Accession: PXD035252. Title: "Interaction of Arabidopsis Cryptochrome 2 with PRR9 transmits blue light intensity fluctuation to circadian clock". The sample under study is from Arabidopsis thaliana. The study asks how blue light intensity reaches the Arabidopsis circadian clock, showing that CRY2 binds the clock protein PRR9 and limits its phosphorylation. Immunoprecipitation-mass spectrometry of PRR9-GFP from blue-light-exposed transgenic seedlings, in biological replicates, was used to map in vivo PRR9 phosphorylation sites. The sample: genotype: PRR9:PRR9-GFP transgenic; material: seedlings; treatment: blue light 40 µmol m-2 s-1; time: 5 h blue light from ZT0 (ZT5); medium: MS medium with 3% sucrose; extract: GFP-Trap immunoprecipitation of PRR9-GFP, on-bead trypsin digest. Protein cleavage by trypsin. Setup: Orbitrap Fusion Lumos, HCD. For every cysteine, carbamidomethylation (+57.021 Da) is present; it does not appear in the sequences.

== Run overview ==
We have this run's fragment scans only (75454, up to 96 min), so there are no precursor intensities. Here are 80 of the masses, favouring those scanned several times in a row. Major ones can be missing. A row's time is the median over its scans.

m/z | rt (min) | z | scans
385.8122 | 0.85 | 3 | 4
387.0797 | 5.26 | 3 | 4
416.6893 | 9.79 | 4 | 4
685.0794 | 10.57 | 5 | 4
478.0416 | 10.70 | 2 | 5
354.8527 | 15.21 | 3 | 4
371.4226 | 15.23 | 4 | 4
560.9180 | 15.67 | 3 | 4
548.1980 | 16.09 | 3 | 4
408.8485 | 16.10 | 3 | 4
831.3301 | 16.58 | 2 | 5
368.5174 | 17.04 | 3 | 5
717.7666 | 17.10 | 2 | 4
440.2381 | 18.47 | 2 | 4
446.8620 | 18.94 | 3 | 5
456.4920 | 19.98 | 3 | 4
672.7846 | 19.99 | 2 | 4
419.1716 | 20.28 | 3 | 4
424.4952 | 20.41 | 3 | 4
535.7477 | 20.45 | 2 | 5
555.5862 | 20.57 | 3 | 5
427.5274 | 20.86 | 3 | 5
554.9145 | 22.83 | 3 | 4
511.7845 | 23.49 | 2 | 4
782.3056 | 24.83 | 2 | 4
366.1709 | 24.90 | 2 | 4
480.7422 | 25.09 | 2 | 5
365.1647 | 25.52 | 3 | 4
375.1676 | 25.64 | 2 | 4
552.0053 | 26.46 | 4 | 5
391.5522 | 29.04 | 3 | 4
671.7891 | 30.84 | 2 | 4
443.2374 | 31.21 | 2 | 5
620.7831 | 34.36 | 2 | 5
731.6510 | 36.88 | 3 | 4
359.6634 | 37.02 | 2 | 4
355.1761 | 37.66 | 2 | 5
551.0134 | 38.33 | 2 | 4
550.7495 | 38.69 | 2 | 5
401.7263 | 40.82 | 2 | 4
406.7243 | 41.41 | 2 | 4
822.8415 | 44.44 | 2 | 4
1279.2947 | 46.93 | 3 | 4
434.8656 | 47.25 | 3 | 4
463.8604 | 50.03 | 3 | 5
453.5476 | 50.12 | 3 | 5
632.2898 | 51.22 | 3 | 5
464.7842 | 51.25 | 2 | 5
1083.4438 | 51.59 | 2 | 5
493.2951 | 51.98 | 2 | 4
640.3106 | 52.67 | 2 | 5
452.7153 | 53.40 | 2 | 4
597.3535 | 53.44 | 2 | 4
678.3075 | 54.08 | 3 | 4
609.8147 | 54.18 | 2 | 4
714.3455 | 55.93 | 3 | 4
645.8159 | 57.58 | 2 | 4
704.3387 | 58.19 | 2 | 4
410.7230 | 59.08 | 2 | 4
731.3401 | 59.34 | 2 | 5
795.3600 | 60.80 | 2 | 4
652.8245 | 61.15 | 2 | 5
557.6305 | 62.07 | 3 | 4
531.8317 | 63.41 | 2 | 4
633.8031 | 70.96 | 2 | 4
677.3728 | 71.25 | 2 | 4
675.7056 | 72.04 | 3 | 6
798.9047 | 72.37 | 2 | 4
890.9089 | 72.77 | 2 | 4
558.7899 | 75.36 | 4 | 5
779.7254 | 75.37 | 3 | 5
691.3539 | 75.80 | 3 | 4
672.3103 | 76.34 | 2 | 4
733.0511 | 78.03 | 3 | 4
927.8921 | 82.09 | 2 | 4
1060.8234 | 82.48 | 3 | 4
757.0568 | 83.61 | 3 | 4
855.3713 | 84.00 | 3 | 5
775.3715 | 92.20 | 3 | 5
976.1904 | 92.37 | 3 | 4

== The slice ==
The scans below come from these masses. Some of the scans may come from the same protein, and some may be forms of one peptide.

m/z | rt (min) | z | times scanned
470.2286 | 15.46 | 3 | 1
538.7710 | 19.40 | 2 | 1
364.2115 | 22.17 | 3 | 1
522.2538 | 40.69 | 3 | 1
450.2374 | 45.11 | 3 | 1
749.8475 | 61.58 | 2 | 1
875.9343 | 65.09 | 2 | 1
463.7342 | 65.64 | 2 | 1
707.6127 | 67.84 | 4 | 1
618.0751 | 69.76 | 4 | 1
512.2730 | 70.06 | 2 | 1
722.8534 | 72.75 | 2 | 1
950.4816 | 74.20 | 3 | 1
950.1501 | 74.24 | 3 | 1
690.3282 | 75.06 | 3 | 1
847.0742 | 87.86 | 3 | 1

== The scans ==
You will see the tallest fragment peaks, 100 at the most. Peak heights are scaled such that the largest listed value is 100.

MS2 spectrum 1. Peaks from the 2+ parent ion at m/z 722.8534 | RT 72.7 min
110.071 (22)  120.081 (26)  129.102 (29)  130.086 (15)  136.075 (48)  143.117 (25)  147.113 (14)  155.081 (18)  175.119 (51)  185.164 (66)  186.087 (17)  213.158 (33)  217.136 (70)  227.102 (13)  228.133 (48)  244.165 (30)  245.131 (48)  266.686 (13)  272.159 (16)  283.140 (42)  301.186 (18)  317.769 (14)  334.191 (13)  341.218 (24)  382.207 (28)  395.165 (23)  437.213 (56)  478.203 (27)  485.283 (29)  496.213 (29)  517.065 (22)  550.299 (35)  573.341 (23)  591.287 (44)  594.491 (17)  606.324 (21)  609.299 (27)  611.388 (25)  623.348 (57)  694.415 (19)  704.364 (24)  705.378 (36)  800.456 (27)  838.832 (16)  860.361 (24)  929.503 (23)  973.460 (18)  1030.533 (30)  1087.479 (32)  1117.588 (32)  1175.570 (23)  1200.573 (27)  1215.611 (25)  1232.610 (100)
Shortlist:
1. MLLNLDEDEQPK, probability 0.99
From: a variant or close relative of non-specific serine/threonine protein kinase (AT9943_LOCUS10040, A0A7G2EM74)
Labelled peaks: 129.102 is y1-H2O | 130.086 is y1-NH3 | 147.113 is y1 | 217.136 is a2 | 244.165 is y2 | 245.131 is b2 | 860.361 is y7 | 1087.479 is y9 | 1200.573 is y10

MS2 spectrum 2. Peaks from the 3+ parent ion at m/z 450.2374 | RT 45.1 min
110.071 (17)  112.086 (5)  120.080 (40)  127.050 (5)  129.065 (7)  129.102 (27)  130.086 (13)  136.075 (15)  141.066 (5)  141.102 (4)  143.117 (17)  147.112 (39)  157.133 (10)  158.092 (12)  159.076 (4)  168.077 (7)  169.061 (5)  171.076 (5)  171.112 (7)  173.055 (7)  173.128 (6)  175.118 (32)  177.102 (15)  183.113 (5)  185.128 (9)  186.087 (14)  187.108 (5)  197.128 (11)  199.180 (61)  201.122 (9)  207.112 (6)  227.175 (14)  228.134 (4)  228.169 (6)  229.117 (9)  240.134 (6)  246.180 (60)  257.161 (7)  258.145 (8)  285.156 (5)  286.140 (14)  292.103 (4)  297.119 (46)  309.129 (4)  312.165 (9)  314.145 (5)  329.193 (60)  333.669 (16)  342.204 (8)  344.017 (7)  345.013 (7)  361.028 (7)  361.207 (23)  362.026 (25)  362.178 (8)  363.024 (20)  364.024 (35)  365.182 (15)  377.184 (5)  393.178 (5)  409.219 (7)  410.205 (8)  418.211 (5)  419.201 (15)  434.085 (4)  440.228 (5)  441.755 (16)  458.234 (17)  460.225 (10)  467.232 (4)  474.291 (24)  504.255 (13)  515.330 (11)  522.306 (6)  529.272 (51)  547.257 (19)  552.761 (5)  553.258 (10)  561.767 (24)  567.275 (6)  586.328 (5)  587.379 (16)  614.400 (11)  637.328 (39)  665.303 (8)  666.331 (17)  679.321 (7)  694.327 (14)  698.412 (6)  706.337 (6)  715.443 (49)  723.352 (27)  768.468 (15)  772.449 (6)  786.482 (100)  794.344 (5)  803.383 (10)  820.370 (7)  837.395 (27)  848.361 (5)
Shortlist:
1. LLDGLNGHAEPGR, probability 0.99
From: ABC transporter G family member 12 (ABCG12, Q9C8K2)
Labelled peaks: 110.071 is immonium H | 112.086 is immonium R-NH3 | 158.092 is y1-NH3 | 175.118 is y1 | 199.180 is a2 | 227.175 is b2 | 285.156 is internal-GLN | 286.140 is internal-LDG | 309.129 is internal-NGH | 312.165 is y3-NH3 | 329.193 is y3 | 333.669 is y6²⁺ | 342.204 is b3 | 362.178 is y7²⁺ | 419.201 is y8²⁺ | 440.228 is y4-H2O | 458.234 is y4 | 467.232 is y9-NH3²⁺ | 504.255 is y10²⁺ | 529.272 is y5 | 552.761 is y11-H2O²⁺ | 553.258 is y11-NH3²⁺ | 561.767 is y11²⁺ | 666.331 is y6 | 723.352 is y7 | 820.370 is y8-NH3 | 837.395 is y8
Another precursor seems to contribute: QGQLLDVK [z=2] - 147.112 is y1 | 186.087 is b2 | 246.180 is y2 | 314.145 is b3 | 361.207 is y3 | 474.291 is y4 | 587.379 is y5

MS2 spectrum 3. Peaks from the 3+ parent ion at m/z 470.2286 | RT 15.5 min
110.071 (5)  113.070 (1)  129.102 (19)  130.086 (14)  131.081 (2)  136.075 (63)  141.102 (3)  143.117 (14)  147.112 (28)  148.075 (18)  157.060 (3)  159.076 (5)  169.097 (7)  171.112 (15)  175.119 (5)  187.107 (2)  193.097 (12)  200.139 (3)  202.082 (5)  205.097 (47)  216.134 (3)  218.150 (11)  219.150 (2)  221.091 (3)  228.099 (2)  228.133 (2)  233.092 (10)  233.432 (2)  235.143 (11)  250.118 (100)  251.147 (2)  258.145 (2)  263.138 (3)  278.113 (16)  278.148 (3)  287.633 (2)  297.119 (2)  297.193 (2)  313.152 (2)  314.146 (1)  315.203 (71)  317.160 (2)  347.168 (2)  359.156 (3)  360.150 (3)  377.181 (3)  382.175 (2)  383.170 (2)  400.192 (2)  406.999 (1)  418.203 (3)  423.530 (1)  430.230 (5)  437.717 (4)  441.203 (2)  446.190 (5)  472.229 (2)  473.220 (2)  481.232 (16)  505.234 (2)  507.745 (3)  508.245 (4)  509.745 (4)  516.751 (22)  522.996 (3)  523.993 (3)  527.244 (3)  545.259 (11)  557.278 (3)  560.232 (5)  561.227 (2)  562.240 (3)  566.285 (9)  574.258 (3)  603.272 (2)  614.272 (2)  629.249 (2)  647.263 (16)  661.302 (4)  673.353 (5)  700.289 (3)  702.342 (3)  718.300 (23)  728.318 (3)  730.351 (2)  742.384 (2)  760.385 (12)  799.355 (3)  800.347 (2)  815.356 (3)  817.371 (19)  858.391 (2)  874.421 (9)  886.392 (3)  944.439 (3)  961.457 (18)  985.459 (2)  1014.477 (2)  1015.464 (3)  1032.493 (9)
Shortlist:
1. QRYHYNVADSR, probability 0.70
From: a variant or close relative of non-specific serine/threonine protein kinase (AT9943_LOCUS10040, A0A7G2EM74), if the peptide is right
Labelled peaks: 110.071 is immonium H | 136.075 is immonium Y | 175.119 is y1 | 360.150 is y3-NH3 | 377.181 is internal-YNV | 472.229 is b7-H2O²⁺ | 481.232 is b7²⁺ | 507.745 is b8-H2O²⁺ | 516.751 is b8²⁺ | 574.258 is b9²⁺ | 944.439 is b7-NH3 | 961.457 is b7 | 1014.477 is b8-H2O | 1015.464 is b8-NH3 | 1032.493 is b8

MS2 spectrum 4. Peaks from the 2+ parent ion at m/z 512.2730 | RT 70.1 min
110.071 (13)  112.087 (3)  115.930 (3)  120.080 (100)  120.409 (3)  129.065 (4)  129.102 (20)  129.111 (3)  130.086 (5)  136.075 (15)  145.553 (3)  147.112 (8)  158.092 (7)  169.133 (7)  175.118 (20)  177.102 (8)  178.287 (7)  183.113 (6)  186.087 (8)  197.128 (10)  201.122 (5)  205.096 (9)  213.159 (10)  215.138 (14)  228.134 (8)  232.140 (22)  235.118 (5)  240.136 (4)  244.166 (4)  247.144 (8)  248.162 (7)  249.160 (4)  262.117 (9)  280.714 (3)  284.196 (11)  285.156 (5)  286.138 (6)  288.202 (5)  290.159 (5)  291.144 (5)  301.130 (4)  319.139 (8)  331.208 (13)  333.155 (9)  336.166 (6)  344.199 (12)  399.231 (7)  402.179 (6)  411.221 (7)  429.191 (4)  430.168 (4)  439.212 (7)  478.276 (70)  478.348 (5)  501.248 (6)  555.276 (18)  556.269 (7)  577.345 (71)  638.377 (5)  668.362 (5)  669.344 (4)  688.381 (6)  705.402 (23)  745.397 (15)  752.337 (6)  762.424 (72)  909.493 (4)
Shortlist:
1. GGFGQVFVGR, probability 0.99
From: a variant or close relative of non-specific serine/threonine protein kinase (AT9943_LOCUS10040, A0A7G2EM74)
Labelled peaks: 112.087 is immonium R-NH3 | 120.080 is immonium F | 158.092 is y1-NH3 | 175.118 is y1 | 177.102 is internal-GF-CO | 186.087 is internal-GQ | 205.096 is internal-GF | 228.134 is internal-QV | 232.140 is y2 | 247.144 is internal-VF | 262.117 is b3 | 285.156 is internal-GQV | 291.144 is a4 | 301.130 is b4-H2O | 319.139 is b4 | 331.208 is y3 | 333.155 is internal-FGQ | 429.191 is b5-H2O | 430.168 is b5-NH3 | 478.276 is y4 | 577.345 is y5 | 688.381 is y6-NH3 | 705.402 is y6 | 745.397 is y7-NH3 | 762.424 is y7 | 909.493 is y8

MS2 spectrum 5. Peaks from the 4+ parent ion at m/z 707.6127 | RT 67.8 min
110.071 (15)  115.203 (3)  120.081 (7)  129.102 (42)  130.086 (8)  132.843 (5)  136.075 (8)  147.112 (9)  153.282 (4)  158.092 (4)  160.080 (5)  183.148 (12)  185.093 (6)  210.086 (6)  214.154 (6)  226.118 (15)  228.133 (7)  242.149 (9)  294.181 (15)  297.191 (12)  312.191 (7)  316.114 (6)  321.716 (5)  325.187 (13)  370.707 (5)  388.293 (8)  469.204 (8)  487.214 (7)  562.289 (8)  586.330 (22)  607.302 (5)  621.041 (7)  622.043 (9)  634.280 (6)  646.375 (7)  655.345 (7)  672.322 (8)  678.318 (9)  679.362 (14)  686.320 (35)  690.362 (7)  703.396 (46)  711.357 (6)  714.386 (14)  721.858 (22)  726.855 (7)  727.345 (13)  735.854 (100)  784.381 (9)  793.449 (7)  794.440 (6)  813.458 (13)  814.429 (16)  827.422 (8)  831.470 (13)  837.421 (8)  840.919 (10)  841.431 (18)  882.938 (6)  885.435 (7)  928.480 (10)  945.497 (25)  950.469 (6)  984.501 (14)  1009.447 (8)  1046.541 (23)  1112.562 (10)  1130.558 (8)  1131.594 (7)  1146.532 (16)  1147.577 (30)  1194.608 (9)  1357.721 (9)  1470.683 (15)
Shortlist:
1. DDKQFFIDHPGAVPITTNQGEELKK, probability 0.99
From: Rac-like GTP-binding protein ARAC5 (ARAC5, Q38937) (or a close relative)
Labelled peaks: 110.071 is immonium H | 120.081 is immonium F | 129.102 is y1-H2O | 130.086 is y1-NH3 | 147.112 is y1 | 226.118 is internal-PGA | 228.133 is internal-GAV | 294.181 is internal-PIT-H2O | 312.191 is internal-PIT | 316.114 is internal-GEE | 325.187 is internal-PGAV | 388.293 is y3 | 469.204 is b4-H2O | 487.214 is b4 | 634.280 is b5 | 646.375 is y5 | 679.362 is y12²⁺ | 686.320 is b12²⁺ | 703.396 is y6 | 726.855 is b13-H2O²⁺ | 727.345 is b13-NH3²⁺ | 735.854 is b13²⁺ | 784.381 is b14²⁺ | 813.458 is y7-H2O | 814.429 is y7-NH3 | 831.470 is y7 | 840.919 is b15²⁺ | 882.938 is b16-NH3²⁺ | 928.480 is y8-NH3 | 945.497 is y8 | 1009.447 is b8 | 1046.541 is y9 | 1130.558 is y10-NH3 | 1146.532 is b9 | 1147.577 is y10 | 1357.721 is y12 | 1470.683 is b13

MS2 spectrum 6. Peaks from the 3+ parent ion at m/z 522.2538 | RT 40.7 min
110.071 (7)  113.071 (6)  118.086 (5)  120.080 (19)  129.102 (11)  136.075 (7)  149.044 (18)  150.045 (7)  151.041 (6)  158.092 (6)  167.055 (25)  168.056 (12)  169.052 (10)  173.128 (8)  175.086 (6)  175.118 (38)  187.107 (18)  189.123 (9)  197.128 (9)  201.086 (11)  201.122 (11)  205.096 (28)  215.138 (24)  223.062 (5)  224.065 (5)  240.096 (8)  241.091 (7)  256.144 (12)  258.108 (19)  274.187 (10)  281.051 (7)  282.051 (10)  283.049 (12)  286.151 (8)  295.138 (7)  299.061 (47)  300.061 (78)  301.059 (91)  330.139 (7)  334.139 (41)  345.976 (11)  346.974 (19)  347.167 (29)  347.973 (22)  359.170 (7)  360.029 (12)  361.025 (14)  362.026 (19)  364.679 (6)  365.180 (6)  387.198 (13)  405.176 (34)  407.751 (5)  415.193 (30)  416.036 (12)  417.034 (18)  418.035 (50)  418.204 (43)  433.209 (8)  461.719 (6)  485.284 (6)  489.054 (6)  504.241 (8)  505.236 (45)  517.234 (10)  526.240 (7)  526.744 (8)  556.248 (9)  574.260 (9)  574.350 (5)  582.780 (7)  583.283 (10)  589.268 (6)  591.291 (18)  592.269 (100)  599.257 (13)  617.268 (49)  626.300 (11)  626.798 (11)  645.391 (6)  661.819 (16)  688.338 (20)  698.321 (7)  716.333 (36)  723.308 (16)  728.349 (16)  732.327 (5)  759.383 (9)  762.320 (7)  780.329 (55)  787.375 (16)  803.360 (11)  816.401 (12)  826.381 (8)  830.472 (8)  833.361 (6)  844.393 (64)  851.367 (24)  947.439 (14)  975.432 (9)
Shortlist:
1. ELASIEGHHGMEVR, probability 0.90
From: ABC transporter G family member 12 (ABCG12, Q9C8K2)
Labelled peaks: 110.071 is immonium H | 158.092 is y1-NH3 | 175.118 is y1 | 215.138 is a2 | 274.187 is y2 | 364.679 is y6²⁺ | 433.209 is y7²⁺ | 461.719 is y8²⁺ | 517.234 is y9-H2O²⁺ | 526.240 is y9²⁺ | 526.744 is y9²⁺ isotope | 574.260 is y5-NH3 | 582.780 is y10²⁺ | 591.291 is y5 | 626.300 is y11²⁺ | 626.798 is y11²⁺ isotope | 661.819 is y12²⁺ | 728.349 is y6

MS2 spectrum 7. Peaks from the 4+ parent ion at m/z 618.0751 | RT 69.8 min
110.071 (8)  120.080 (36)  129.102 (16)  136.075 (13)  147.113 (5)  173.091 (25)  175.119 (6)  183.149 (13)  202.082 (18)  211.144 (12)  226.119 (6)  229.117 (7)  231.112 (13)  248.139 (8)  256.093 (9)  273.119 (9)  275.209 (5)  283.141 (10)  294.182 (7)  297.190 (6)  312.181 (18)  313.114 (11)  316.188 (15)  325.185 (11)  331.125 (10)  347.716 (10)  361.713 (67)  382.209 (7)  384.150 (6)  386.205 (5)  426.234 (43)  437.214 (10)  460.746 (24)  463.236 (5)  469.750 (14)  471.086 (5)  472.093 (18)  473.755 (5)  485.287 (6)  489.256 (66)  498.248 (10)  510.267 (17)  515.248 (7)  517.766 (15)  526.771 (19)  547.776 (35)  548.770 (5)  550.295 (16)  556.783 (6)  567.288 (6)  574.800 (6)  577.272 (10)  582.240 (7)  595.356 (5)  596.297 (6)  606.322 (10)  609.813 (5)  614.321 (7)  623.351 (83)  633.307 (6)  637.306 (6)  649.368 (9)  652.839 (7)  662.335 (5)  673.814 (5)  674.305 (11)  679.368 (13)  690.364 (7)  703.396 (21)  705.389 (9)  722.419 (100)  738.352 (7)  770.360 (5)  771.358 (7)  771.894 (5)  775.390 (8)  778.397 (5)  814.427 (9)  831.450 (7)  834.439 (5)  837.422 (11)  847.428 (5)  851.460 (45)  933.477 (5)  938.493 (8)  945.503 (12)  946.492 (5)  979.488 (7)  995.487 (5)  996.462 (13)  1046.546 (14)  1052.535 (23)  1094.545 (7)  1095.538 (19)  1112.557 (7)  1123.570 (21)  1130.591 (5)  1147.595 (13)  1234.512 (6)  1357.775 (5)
Against scan 5, this peptide measures about 358.15 Da lighter. Shared peaks include that scan's y1, y6, y7, y8, y9, y10 and y12²⁺. Moved by the same mass, divided by the ion's charge: that scan's b13 to 1112.557 (b10 here), b13²⁺ to 556.783 (b10²⁺ here).
Shortlist:
1. QFFIDHPGAVPITTNQGEELKK, probability 0.90
From: Rac-like GTP-binding protein ARAC5 (ARAC5, Q38937) (or a close relative)
Labelled peaks: 110.071 is immonium H | 120.080 is immonium F | 129.102 is y1-H2O | 147.113 is y1 | 226.119 is internal-PGA | 248.139 is a2 | 275.209 is y2 | 316.188 is internal-ITT | 325.185 is internal-PGAV | 498.248 is b9-H2O²⁺ | 547.776 is b10-H2O²⁺ | 556.783 is b10²⁺ | 596.297 is b11-H2O²⁺ | 633.307 is b5-H2O | 652.839 is b12-H2O²⁺ | 679.368 is y12²⁺ | 703.396 is y6 | 770.360 is b6-H2O | 771.358 is b6-NH3 | 814.427 is y7-NH3 | 831.450 is y7 | 945.503 is y8 | 995.487 is b9-H2O | 996.462 is b9-NH3 | 1046.546 is y9 | 1094.545 is b10-H2O | 1095.538 is b10-NH3 | 1112.557 is b10 | 1147.595 is y10

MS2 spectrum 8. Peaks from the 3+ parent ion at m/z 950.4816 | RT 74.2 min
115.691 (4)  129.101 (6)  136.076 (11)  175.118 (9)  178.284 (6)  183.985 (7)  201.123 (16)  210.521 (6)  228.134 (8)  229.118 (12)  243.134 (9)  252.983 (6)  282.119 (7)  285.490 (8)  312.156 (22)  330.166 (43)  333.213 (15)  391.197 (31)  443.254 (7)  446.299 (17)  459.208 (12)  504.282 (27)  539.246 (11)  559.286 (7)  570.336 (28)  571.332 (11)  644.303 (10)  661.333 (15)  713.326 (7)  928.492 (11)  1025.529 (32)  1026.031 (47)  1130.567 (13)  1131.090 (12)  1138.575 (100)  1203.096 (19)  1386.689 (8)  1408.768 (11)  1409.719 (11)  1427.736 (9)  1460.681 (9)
Shortlist:
1. LTDLEPEPCEVRPAAGAIGATEPALNR with an M+2 precursor, probability 0.90
From: non-specific serine/threonine protein kinase (AT9943_LOCUS10040, A0A7G2EM74)
Labelled peaks: 175.118 is y1 | 201.123 is internal-DL-CO | 228.134 is internal-LN | 229.118 is internal-DL | 243.134 is internal-LE | 312.156 is b3-H2O | 330.166 is b3 | 443.254 is b4 | 459.208 is internal-TDLE | 570.336 is y5 | 928.492 is y9 | 1025.529 is y20²⁺ | 1026.031 is y20²⁺ isotope | 1138.575 is y22²⁺ | 1203.096 is y23²⁺ | 1408.768 is y15

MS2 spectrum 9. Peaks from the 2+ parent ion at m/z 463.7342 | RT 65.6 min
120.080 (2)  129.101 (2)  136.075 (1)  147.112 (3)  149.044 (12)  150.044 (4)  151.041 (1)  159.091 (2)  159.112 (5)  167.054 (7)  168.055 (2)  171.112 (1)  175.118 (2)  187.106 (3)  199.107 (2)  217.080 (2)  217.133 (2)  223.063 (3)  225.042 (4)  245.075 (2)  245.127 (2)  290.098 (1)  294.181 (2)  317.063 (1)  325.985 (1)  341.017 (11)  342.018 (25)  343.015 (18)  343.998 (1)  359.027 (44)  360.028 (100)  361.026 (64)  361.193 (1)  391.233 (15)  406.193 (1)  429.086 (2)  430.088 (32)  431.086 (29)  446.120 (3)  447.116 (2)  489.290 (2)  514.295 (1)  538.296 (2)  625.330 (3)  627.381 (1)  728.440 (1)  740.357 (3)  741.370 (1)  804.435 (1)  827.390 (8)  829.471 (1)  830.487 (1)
Shortlist:
1. VSDSFPFK, probability 0.90
From: non-specific serine/threonine protein kinase (AT9943_LOCUS10040, A0A7G2EM74)
Labelled peaks: 120.080 is immonium F | 129.101 is y1-H2O | 147.112 is y1 | 159.112 is a2 | 187.106 is b2 | 294.181 is y2 | 391.233 is y3 | 538.296 is y4 | 625.330 is y5 | 740.357 is y6 | 827.390 is y7

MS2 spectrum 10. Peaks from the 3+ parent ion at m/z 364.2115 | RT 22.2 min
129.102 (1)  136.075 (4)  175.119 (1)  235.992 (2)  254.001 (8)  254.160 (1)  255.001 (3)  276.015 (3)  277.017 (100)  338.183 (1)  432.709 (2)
Shortlist: not identified

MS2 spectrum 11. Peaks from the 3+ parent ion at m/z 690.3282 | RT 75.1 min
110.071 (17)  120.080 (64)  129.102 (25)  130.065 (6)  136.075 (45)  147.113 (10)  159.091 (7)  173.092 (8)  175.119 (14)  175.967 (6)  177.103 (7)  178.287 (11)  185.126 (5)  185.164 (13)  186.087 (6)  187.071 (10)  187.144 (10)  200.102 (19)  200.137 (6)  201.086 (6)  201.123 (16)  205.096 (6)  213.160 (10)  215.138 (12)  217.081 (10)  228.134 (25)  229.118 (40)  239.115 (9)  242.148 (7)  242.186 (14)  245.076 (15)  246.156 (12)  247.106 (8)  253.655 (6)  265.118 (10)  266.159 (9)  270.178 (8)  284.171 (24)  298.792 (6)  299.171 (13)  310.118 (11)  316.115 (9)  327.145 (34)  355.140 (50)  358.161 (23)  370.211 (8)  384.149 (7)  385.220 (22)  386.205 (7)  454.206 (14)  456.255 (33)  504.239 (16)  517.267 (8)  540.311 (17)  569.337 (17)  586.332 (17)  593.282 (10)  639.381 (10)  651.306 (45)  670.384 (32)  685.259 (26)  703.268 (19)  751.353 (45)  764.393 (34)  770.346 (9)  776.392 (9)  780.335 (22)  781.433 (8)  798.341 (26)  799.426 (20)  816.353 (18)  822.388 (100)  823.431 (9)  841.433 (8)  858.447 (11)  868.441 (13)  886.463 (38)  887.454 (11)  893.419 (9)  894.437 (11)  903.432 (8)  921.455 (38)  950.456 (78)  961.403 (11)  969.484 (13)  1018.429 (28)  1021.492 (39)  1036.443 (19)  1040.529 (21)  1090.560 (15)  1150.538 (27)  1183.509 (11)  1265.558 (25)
Shortlist:
1. EYDAHSIYGFSETIATHK, probability 0.99
From: Alpha-xylosidase 1 (XYL1, Q9S7Y7)
Labelled peaks: 110.071 is immonium H | 120.080 is immonium F | 129.102 is y1-H2O | 136.075 is immonium Y | 147.113 is y1 | 265.118 is a2 | 266.159 is y2-H2O | 284.171 is y2 | 385.220 is y3 | 456.255 is y4 | 517.267 is y9²⁺ | 569.337 is y5 | 670.384 is y6 | 685.259 is b6-H2O | 703.268 is b6 | 781.433 is y7-H2O | 798.341 is b7-H2O | 799.426 is y7 | 816.353 is b7 | 868.441 is y8-H2O | 886.463 is y8 | 961.403 is b8-H2O | 1018.429 is b9-H2O | 1036.443 is b9 | 1090.560 is y10 | 1183.509 is b10
Another precursor seems to contribute: IDEAGELFEEAR [z=2] - 175.119 is y1 | 229.118 is b2 | 246.156 is y2 | 358.161 is b3 | 504.239 is y4 | 651.306 is y5 | 764.393 is y6 | 950.456 is y8 | 1021.492 is y9 | 1150.538 is y10 | 1265.558 is y11

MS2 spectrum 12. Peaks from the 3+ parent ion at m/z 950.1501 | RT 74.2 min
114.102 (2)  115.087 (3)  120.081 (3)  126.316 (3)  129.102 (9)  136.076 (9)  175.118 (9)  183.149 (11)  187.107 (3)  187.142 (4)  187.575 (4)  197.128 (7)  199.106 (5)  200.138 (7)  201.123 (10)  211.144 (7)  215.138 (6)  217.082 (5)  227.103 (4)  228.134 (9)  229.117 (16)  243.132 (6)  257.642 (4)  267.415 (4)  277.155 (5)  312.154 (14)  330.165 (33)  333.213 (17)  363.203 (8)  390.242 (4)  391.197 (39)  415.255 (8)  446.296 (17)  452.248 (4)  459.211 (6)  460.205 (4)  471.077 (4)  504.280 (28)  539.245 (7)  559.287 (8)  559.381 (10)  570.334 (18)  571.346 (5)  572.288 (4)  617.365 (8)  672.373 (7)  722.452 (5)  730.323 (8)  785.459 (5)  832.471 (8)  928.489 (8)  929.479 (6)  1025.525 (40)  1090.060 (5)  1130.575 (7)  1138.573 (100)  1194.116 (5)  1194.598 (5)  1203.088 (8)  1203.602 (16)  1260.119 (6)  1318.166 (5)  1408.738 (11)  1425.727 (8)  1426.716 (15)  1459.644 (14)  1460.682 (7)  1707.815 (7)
Shortlist:
1. LTDLEPEPCEVRPAAGAIGATEPALNR with an M+1 precursor, probability 0.90
From: non-specific serine/threonine protein kinase (AT9943_LOCUS10040, A0A7G2EM74)
Labelled peaks: 175.118 is y1 | 187.142 is a2 | 197.128 is b2-H2O | 199.106 is internal-EP-CO | 200.138 is internal-LN-CO | 201.123 is internal-DL-CO | 215.138 is b2 | 217.082 is internal-TD | 227.103 is internal-EP | 228.134 is internal-LN | 229.117 is internal-DL | 243.132 is internal-LE | 277.155 is y5-NH3²⁺ | 312.154 is b3-H2O | 330.165 is b3 | 570.334 is y5 | 572.288 is b5 | 832.471 is y17²⁺ | 928.489 is y9 | 1025.525 is y20²⁺ | 1090.060 is y21²⁺ | 1138.573 is y22²⁺ | 1194.598 is y23-NH3²⁺ | 1203.088 is y23²⁺ | 1408.738 is y15

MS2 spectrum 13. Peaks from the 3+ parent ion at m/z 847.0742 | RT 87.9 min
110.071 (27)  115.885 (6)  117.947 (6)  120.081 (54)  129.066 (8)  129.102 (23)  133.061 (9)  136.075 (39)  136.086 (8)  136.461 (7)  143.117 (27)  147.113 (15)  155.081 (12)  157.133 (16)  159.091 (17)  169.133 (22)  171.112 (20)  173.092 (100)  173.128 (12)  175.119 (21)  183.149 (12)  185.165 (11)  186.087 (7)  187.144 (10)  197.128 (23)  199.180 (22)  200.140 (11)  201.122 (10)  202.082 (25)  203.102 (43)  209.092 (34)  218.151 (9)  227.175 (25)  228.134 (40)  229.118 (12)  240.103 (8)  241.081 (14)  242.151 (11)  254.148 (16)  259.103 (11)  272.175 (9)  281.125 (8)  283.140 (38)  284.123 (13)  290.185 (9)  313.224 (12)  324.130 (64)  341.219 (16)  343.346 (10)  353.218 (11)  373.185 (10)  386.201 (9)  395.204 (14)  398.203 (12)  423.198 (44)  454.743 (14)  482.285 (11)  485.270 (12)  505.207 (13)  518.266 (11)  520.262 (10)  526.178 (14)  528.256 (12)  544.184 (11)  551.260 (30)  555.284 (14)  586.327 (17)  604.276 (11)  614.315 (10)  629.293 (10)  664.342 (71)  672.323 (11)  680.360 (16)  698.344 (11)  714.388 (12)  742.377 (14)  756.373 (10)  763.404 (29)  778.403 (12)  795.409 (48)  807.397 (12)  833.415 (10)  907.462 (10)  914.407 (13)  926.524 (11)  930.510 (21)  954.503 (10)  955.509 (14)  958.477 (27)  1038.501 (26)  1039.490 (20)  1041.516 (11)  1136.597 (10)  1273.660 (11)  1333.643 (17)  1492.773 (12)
Shortlist:
1. NSGYSEQVVELDFLYPSEGIHR, probability 0.90
From: non-specific serine/threonine protein kinase (AT9943_LOCUS10040, A0A7G2EM74)
Labelled peaks: 110.071 is immonium H | 120.081 is immonium F | 136.075 is immonium Y | 175.119 is y1 | 202.082 is b2 | 259.103 is b3 | 398.203 is y7²⁺ | 482.285 is y4 | 680.360 is y6-H2O | 698.344 is y6 | 795.409 is y7 | 958.477 is y8 | 1333.643 is y11

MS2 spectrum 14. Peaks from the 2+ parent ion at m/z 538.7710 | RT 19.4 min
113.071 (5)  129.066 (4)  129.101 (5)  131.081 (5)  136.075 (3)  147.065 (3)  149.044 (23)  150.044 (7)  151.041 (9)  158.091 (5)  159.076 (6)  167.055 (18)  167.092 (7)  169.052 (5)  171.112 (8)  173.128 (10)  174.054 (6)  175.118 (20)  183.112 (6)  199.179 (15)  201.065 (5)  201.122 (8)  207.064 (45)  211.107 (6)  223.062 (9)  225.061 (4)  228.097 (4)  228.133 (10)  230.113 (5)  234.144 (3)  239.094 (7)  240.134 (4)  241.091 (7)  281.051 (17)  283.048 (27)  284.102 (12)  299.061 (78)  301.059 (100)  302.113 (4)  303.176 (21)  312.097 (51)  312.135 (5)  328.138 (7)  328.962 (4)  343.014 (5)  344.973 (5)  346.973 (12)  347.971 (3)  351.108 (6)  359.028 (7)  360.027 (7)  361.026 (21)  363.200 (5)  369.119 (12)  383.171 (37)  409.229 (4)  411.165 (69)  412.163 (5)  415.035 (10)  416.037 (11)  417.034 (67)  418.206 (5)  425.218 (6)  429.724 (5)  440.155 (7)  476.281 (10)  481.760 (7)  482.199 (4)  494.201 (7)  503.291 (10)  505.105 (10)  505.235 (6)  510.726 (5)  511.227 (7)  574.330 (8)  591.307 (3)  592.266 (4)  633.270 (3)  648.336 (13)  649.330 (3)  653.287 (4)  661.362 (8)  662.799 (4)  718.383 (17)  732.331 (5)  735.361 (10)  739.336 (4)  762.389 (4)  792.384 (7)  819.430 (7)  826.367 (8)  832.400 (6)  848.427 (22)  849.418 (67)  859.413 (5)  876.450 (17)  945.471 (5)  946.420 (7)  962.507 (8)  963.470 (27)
Shortlist:
1. INGGSGDISTR, probability 0.90
From: hypothetical protein (AXX17_At3g07080, A0A384KNS6)
Labelled peaks: 158.091 is y1-NH3 | 175.118 is y1 | 211.107 is b2-NH3 | 228.133 is b2 | 363.200 is y3 | 476.281 is y4 | 591.307 is y5 | 648.336 is y6 | 735.361 is y7 | 792.384 is y8 | 946.420 is y10-NH3

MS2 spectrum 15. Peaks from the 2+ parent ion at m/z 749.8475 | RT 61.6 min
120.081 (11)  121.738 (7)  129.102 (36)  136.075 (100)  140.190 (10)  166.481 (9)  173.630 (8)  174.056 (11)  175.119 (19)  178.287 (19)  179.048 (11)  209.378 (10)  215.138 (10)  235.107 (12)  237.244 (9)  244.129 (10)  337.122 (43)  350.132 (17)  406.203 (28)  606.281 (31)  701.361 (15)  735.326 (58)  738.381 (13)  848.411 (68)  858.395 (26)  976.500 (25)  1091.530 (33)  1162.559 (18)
Shortlist:
1. [Acetyl]-MYADKLEAESGSR, probability 0.99
From: hypothetical protein (AXX17_At3g07080, A0A384KNS6)
Labelled peaks: 136.075 is immonium Y | 174.056 is b1 | 175.119 is y1 | 235.107 is internal-YA | 244.129 is internal-DK | 337.122 is b2 | 350.132 is internal-YAD | 406.203 is y4 | 606.281 is y6 | 735.326 is y7 | 848.411 is y8 | 976.500 is y9 | 1091.530 is y10 | 1162.559 is y11

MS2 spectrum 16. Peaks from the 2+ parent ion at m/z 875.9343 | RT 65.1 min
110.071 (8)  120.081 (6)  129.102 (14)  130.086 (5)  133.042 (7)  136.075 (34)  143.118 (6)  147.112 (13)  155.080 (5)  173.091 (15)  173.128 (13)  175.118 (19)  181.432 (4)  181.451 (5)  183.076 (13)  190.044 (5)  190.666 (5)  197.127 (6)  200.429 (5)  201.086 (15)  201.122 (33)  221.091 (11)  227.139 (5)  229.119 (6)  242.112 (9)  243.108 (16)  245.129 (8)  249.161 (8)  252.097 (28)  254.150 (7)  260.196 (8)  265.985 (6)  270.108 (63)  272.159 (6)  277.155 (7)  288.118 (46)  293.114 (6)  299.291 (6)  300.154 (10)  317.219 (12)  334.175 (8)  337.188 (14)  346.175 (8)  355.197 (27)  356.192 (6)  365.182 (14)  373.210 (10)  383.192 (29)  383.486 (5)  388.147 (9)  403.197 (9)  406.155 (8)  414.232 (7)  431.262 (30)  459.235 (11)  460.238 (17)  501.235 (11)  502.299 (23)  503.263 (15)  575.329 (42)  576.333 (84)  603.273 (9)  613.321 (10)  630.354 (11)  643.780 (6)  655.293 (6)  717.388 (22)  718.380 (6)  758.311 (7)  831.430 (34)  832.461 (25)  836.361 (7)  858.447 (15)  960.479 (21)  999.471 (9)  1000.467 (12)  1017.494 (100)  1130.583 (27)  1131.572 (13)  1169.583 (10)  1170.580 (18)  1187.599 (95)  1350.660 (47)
Shortlist:
1. EASLYGLGENSQANGIK, probability 0.99
From: Alpha-xylosidase 1 (XYL1, Q9S7Y7)
Labelled peaks: 129.102 is y1-H2O | 130.086 is y1-NH3 | 136.075 is immonium Y | 147.112 is y1 | 173.091 is a2 | 173.128 is internal-SL-CO | 183.076 is b2-H2O | 201.086 is b2 | 201.122 is internal-SL | 221.091 is internal-YG | 243.108 is internal-ANG | 249.161 is internal-LY-CO | 254.150 is internal-ASL-H2O | 260.196 is y2 | 270.108 is b3-H2O | 272.159 is internal-ASL | 277.155 is internal-LY | 288.118 is b3 | 300.154 is internal-LGE | 317.219 is y3 | 334.175 is internal-LYG | 356.192 is internal-ANGI | 383.192 is b4-H2O | 388.147 is internal-GENS | 414.232 is y4-NH3 | 431.262 is y4 | 502.299 is y5 | 603.273 is b6-H2O | 630.354 is y6 | 717.388 is y7 | 831.430 is y8 | 960.479 is y9 | 1000.467 is y10-NH3 | 1017.494 is y10 | 1130.583 is y11 | 1169.583 is y12-H2O | 1170.580 is y12-NH3 | 1187.599 is y12 | 1350.660 is y13

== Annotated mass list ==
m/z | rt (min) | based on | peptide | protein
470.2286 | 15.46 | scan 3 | QRYHYNVADSR (uncertain) | a variant or close relative of non-specific serine/threonine protein kinase (A0A7G2EM74), if the peptide is right
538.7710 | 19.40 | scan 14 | INGGSGDISTR | hypothetical protein (A0A384KNS6)
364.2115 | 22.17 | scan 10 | unlabelled | -
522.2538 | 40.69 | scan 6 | ELASIEGHHGMEVR | ABCG12
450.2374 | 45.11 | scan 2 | LLDGLNGHAEPGR | ABCG12
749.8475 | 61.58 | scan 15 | [Acetyl]-MYADKLEAESGSR | hypothetical protein (A0A384KNS6)
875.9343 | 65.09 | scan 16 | EASLYGLGENSQANGIK | XYL1
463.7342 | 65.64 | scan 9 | VSDSFPFK | non-specific serine/threonine protein kinase (A0A7G2EM74)
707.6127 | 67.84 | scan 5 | DDKQFFIDHPGAVPITTNQGEELKK | ARAC5 (or a close relative)
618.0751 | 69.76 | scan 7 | QFFIDHPGAVPITTNQGEELKK | ARAC5 (or a close relative)
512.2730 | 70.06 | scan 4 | GGFGQVFVGR | a variant or close relative of non-specific serine/threonine protein kinase (A0A7G2EM74)
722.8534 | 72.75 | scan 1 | MLLNLDEDEQPK | a variant or close relative of non-specific serine/threonine protein kinase (A0A7G2EM74)
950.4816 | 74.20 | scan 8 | LTDLEPEPCEVRPAAGAIGATEPALNR with an M+2 precursor | non-specific serine/threonine protein kinase (A0A7G2EM74)
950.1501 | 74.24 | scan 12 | LTDLEPEPCEVRPAAGAIGATEPALNR with an M+1 precursor | non-specific serine/threonine protein kinase (A0A7G2EM74)
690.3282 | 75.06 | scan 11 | EYDAHSIYGFSETIATHK | XYL1
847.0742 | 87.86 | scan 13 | NSGYSEQVVELDFLYPSEGIHR | non-specific serine/threonine protein kinase (A0A7G2EM74)

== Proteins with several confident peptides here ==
- Scans 1, 4, 8, 9, 12 and 13: 5 peptides of non-specific serine/threonine protein kinase (AT9943_LOCUS10040, A0A7G2EM74) or of its close relatives. Scan 3 may belong here too.
- Scans 2 and 6: 2 peptides of ABC transporter G family member 12 (ABCG12, Q9C8K2). These scans cover residues 44-56 and 339-352 of its 687 residues.
- Scans 5 and 7: 2 peptides of Rac-like GTP-binding protein ARAC5 (ARAC5, Q38937). These scans cover residues 124-148 of its 196 residues. Each could also come from a close relative.
- Scans 11 and 16: 2 peptides of Alpha-xylosidase 1 (XYL1, Q9S7Y7). These scans cover residues 174-190 and 515-532 of its 915 residues.
- Scans 14 and 15: 2 peptides of hypothetical protein (AXX17_At3g07080, A0A384KNS6). These scans cover residues 1-13 and 20-30 of its 203 residues.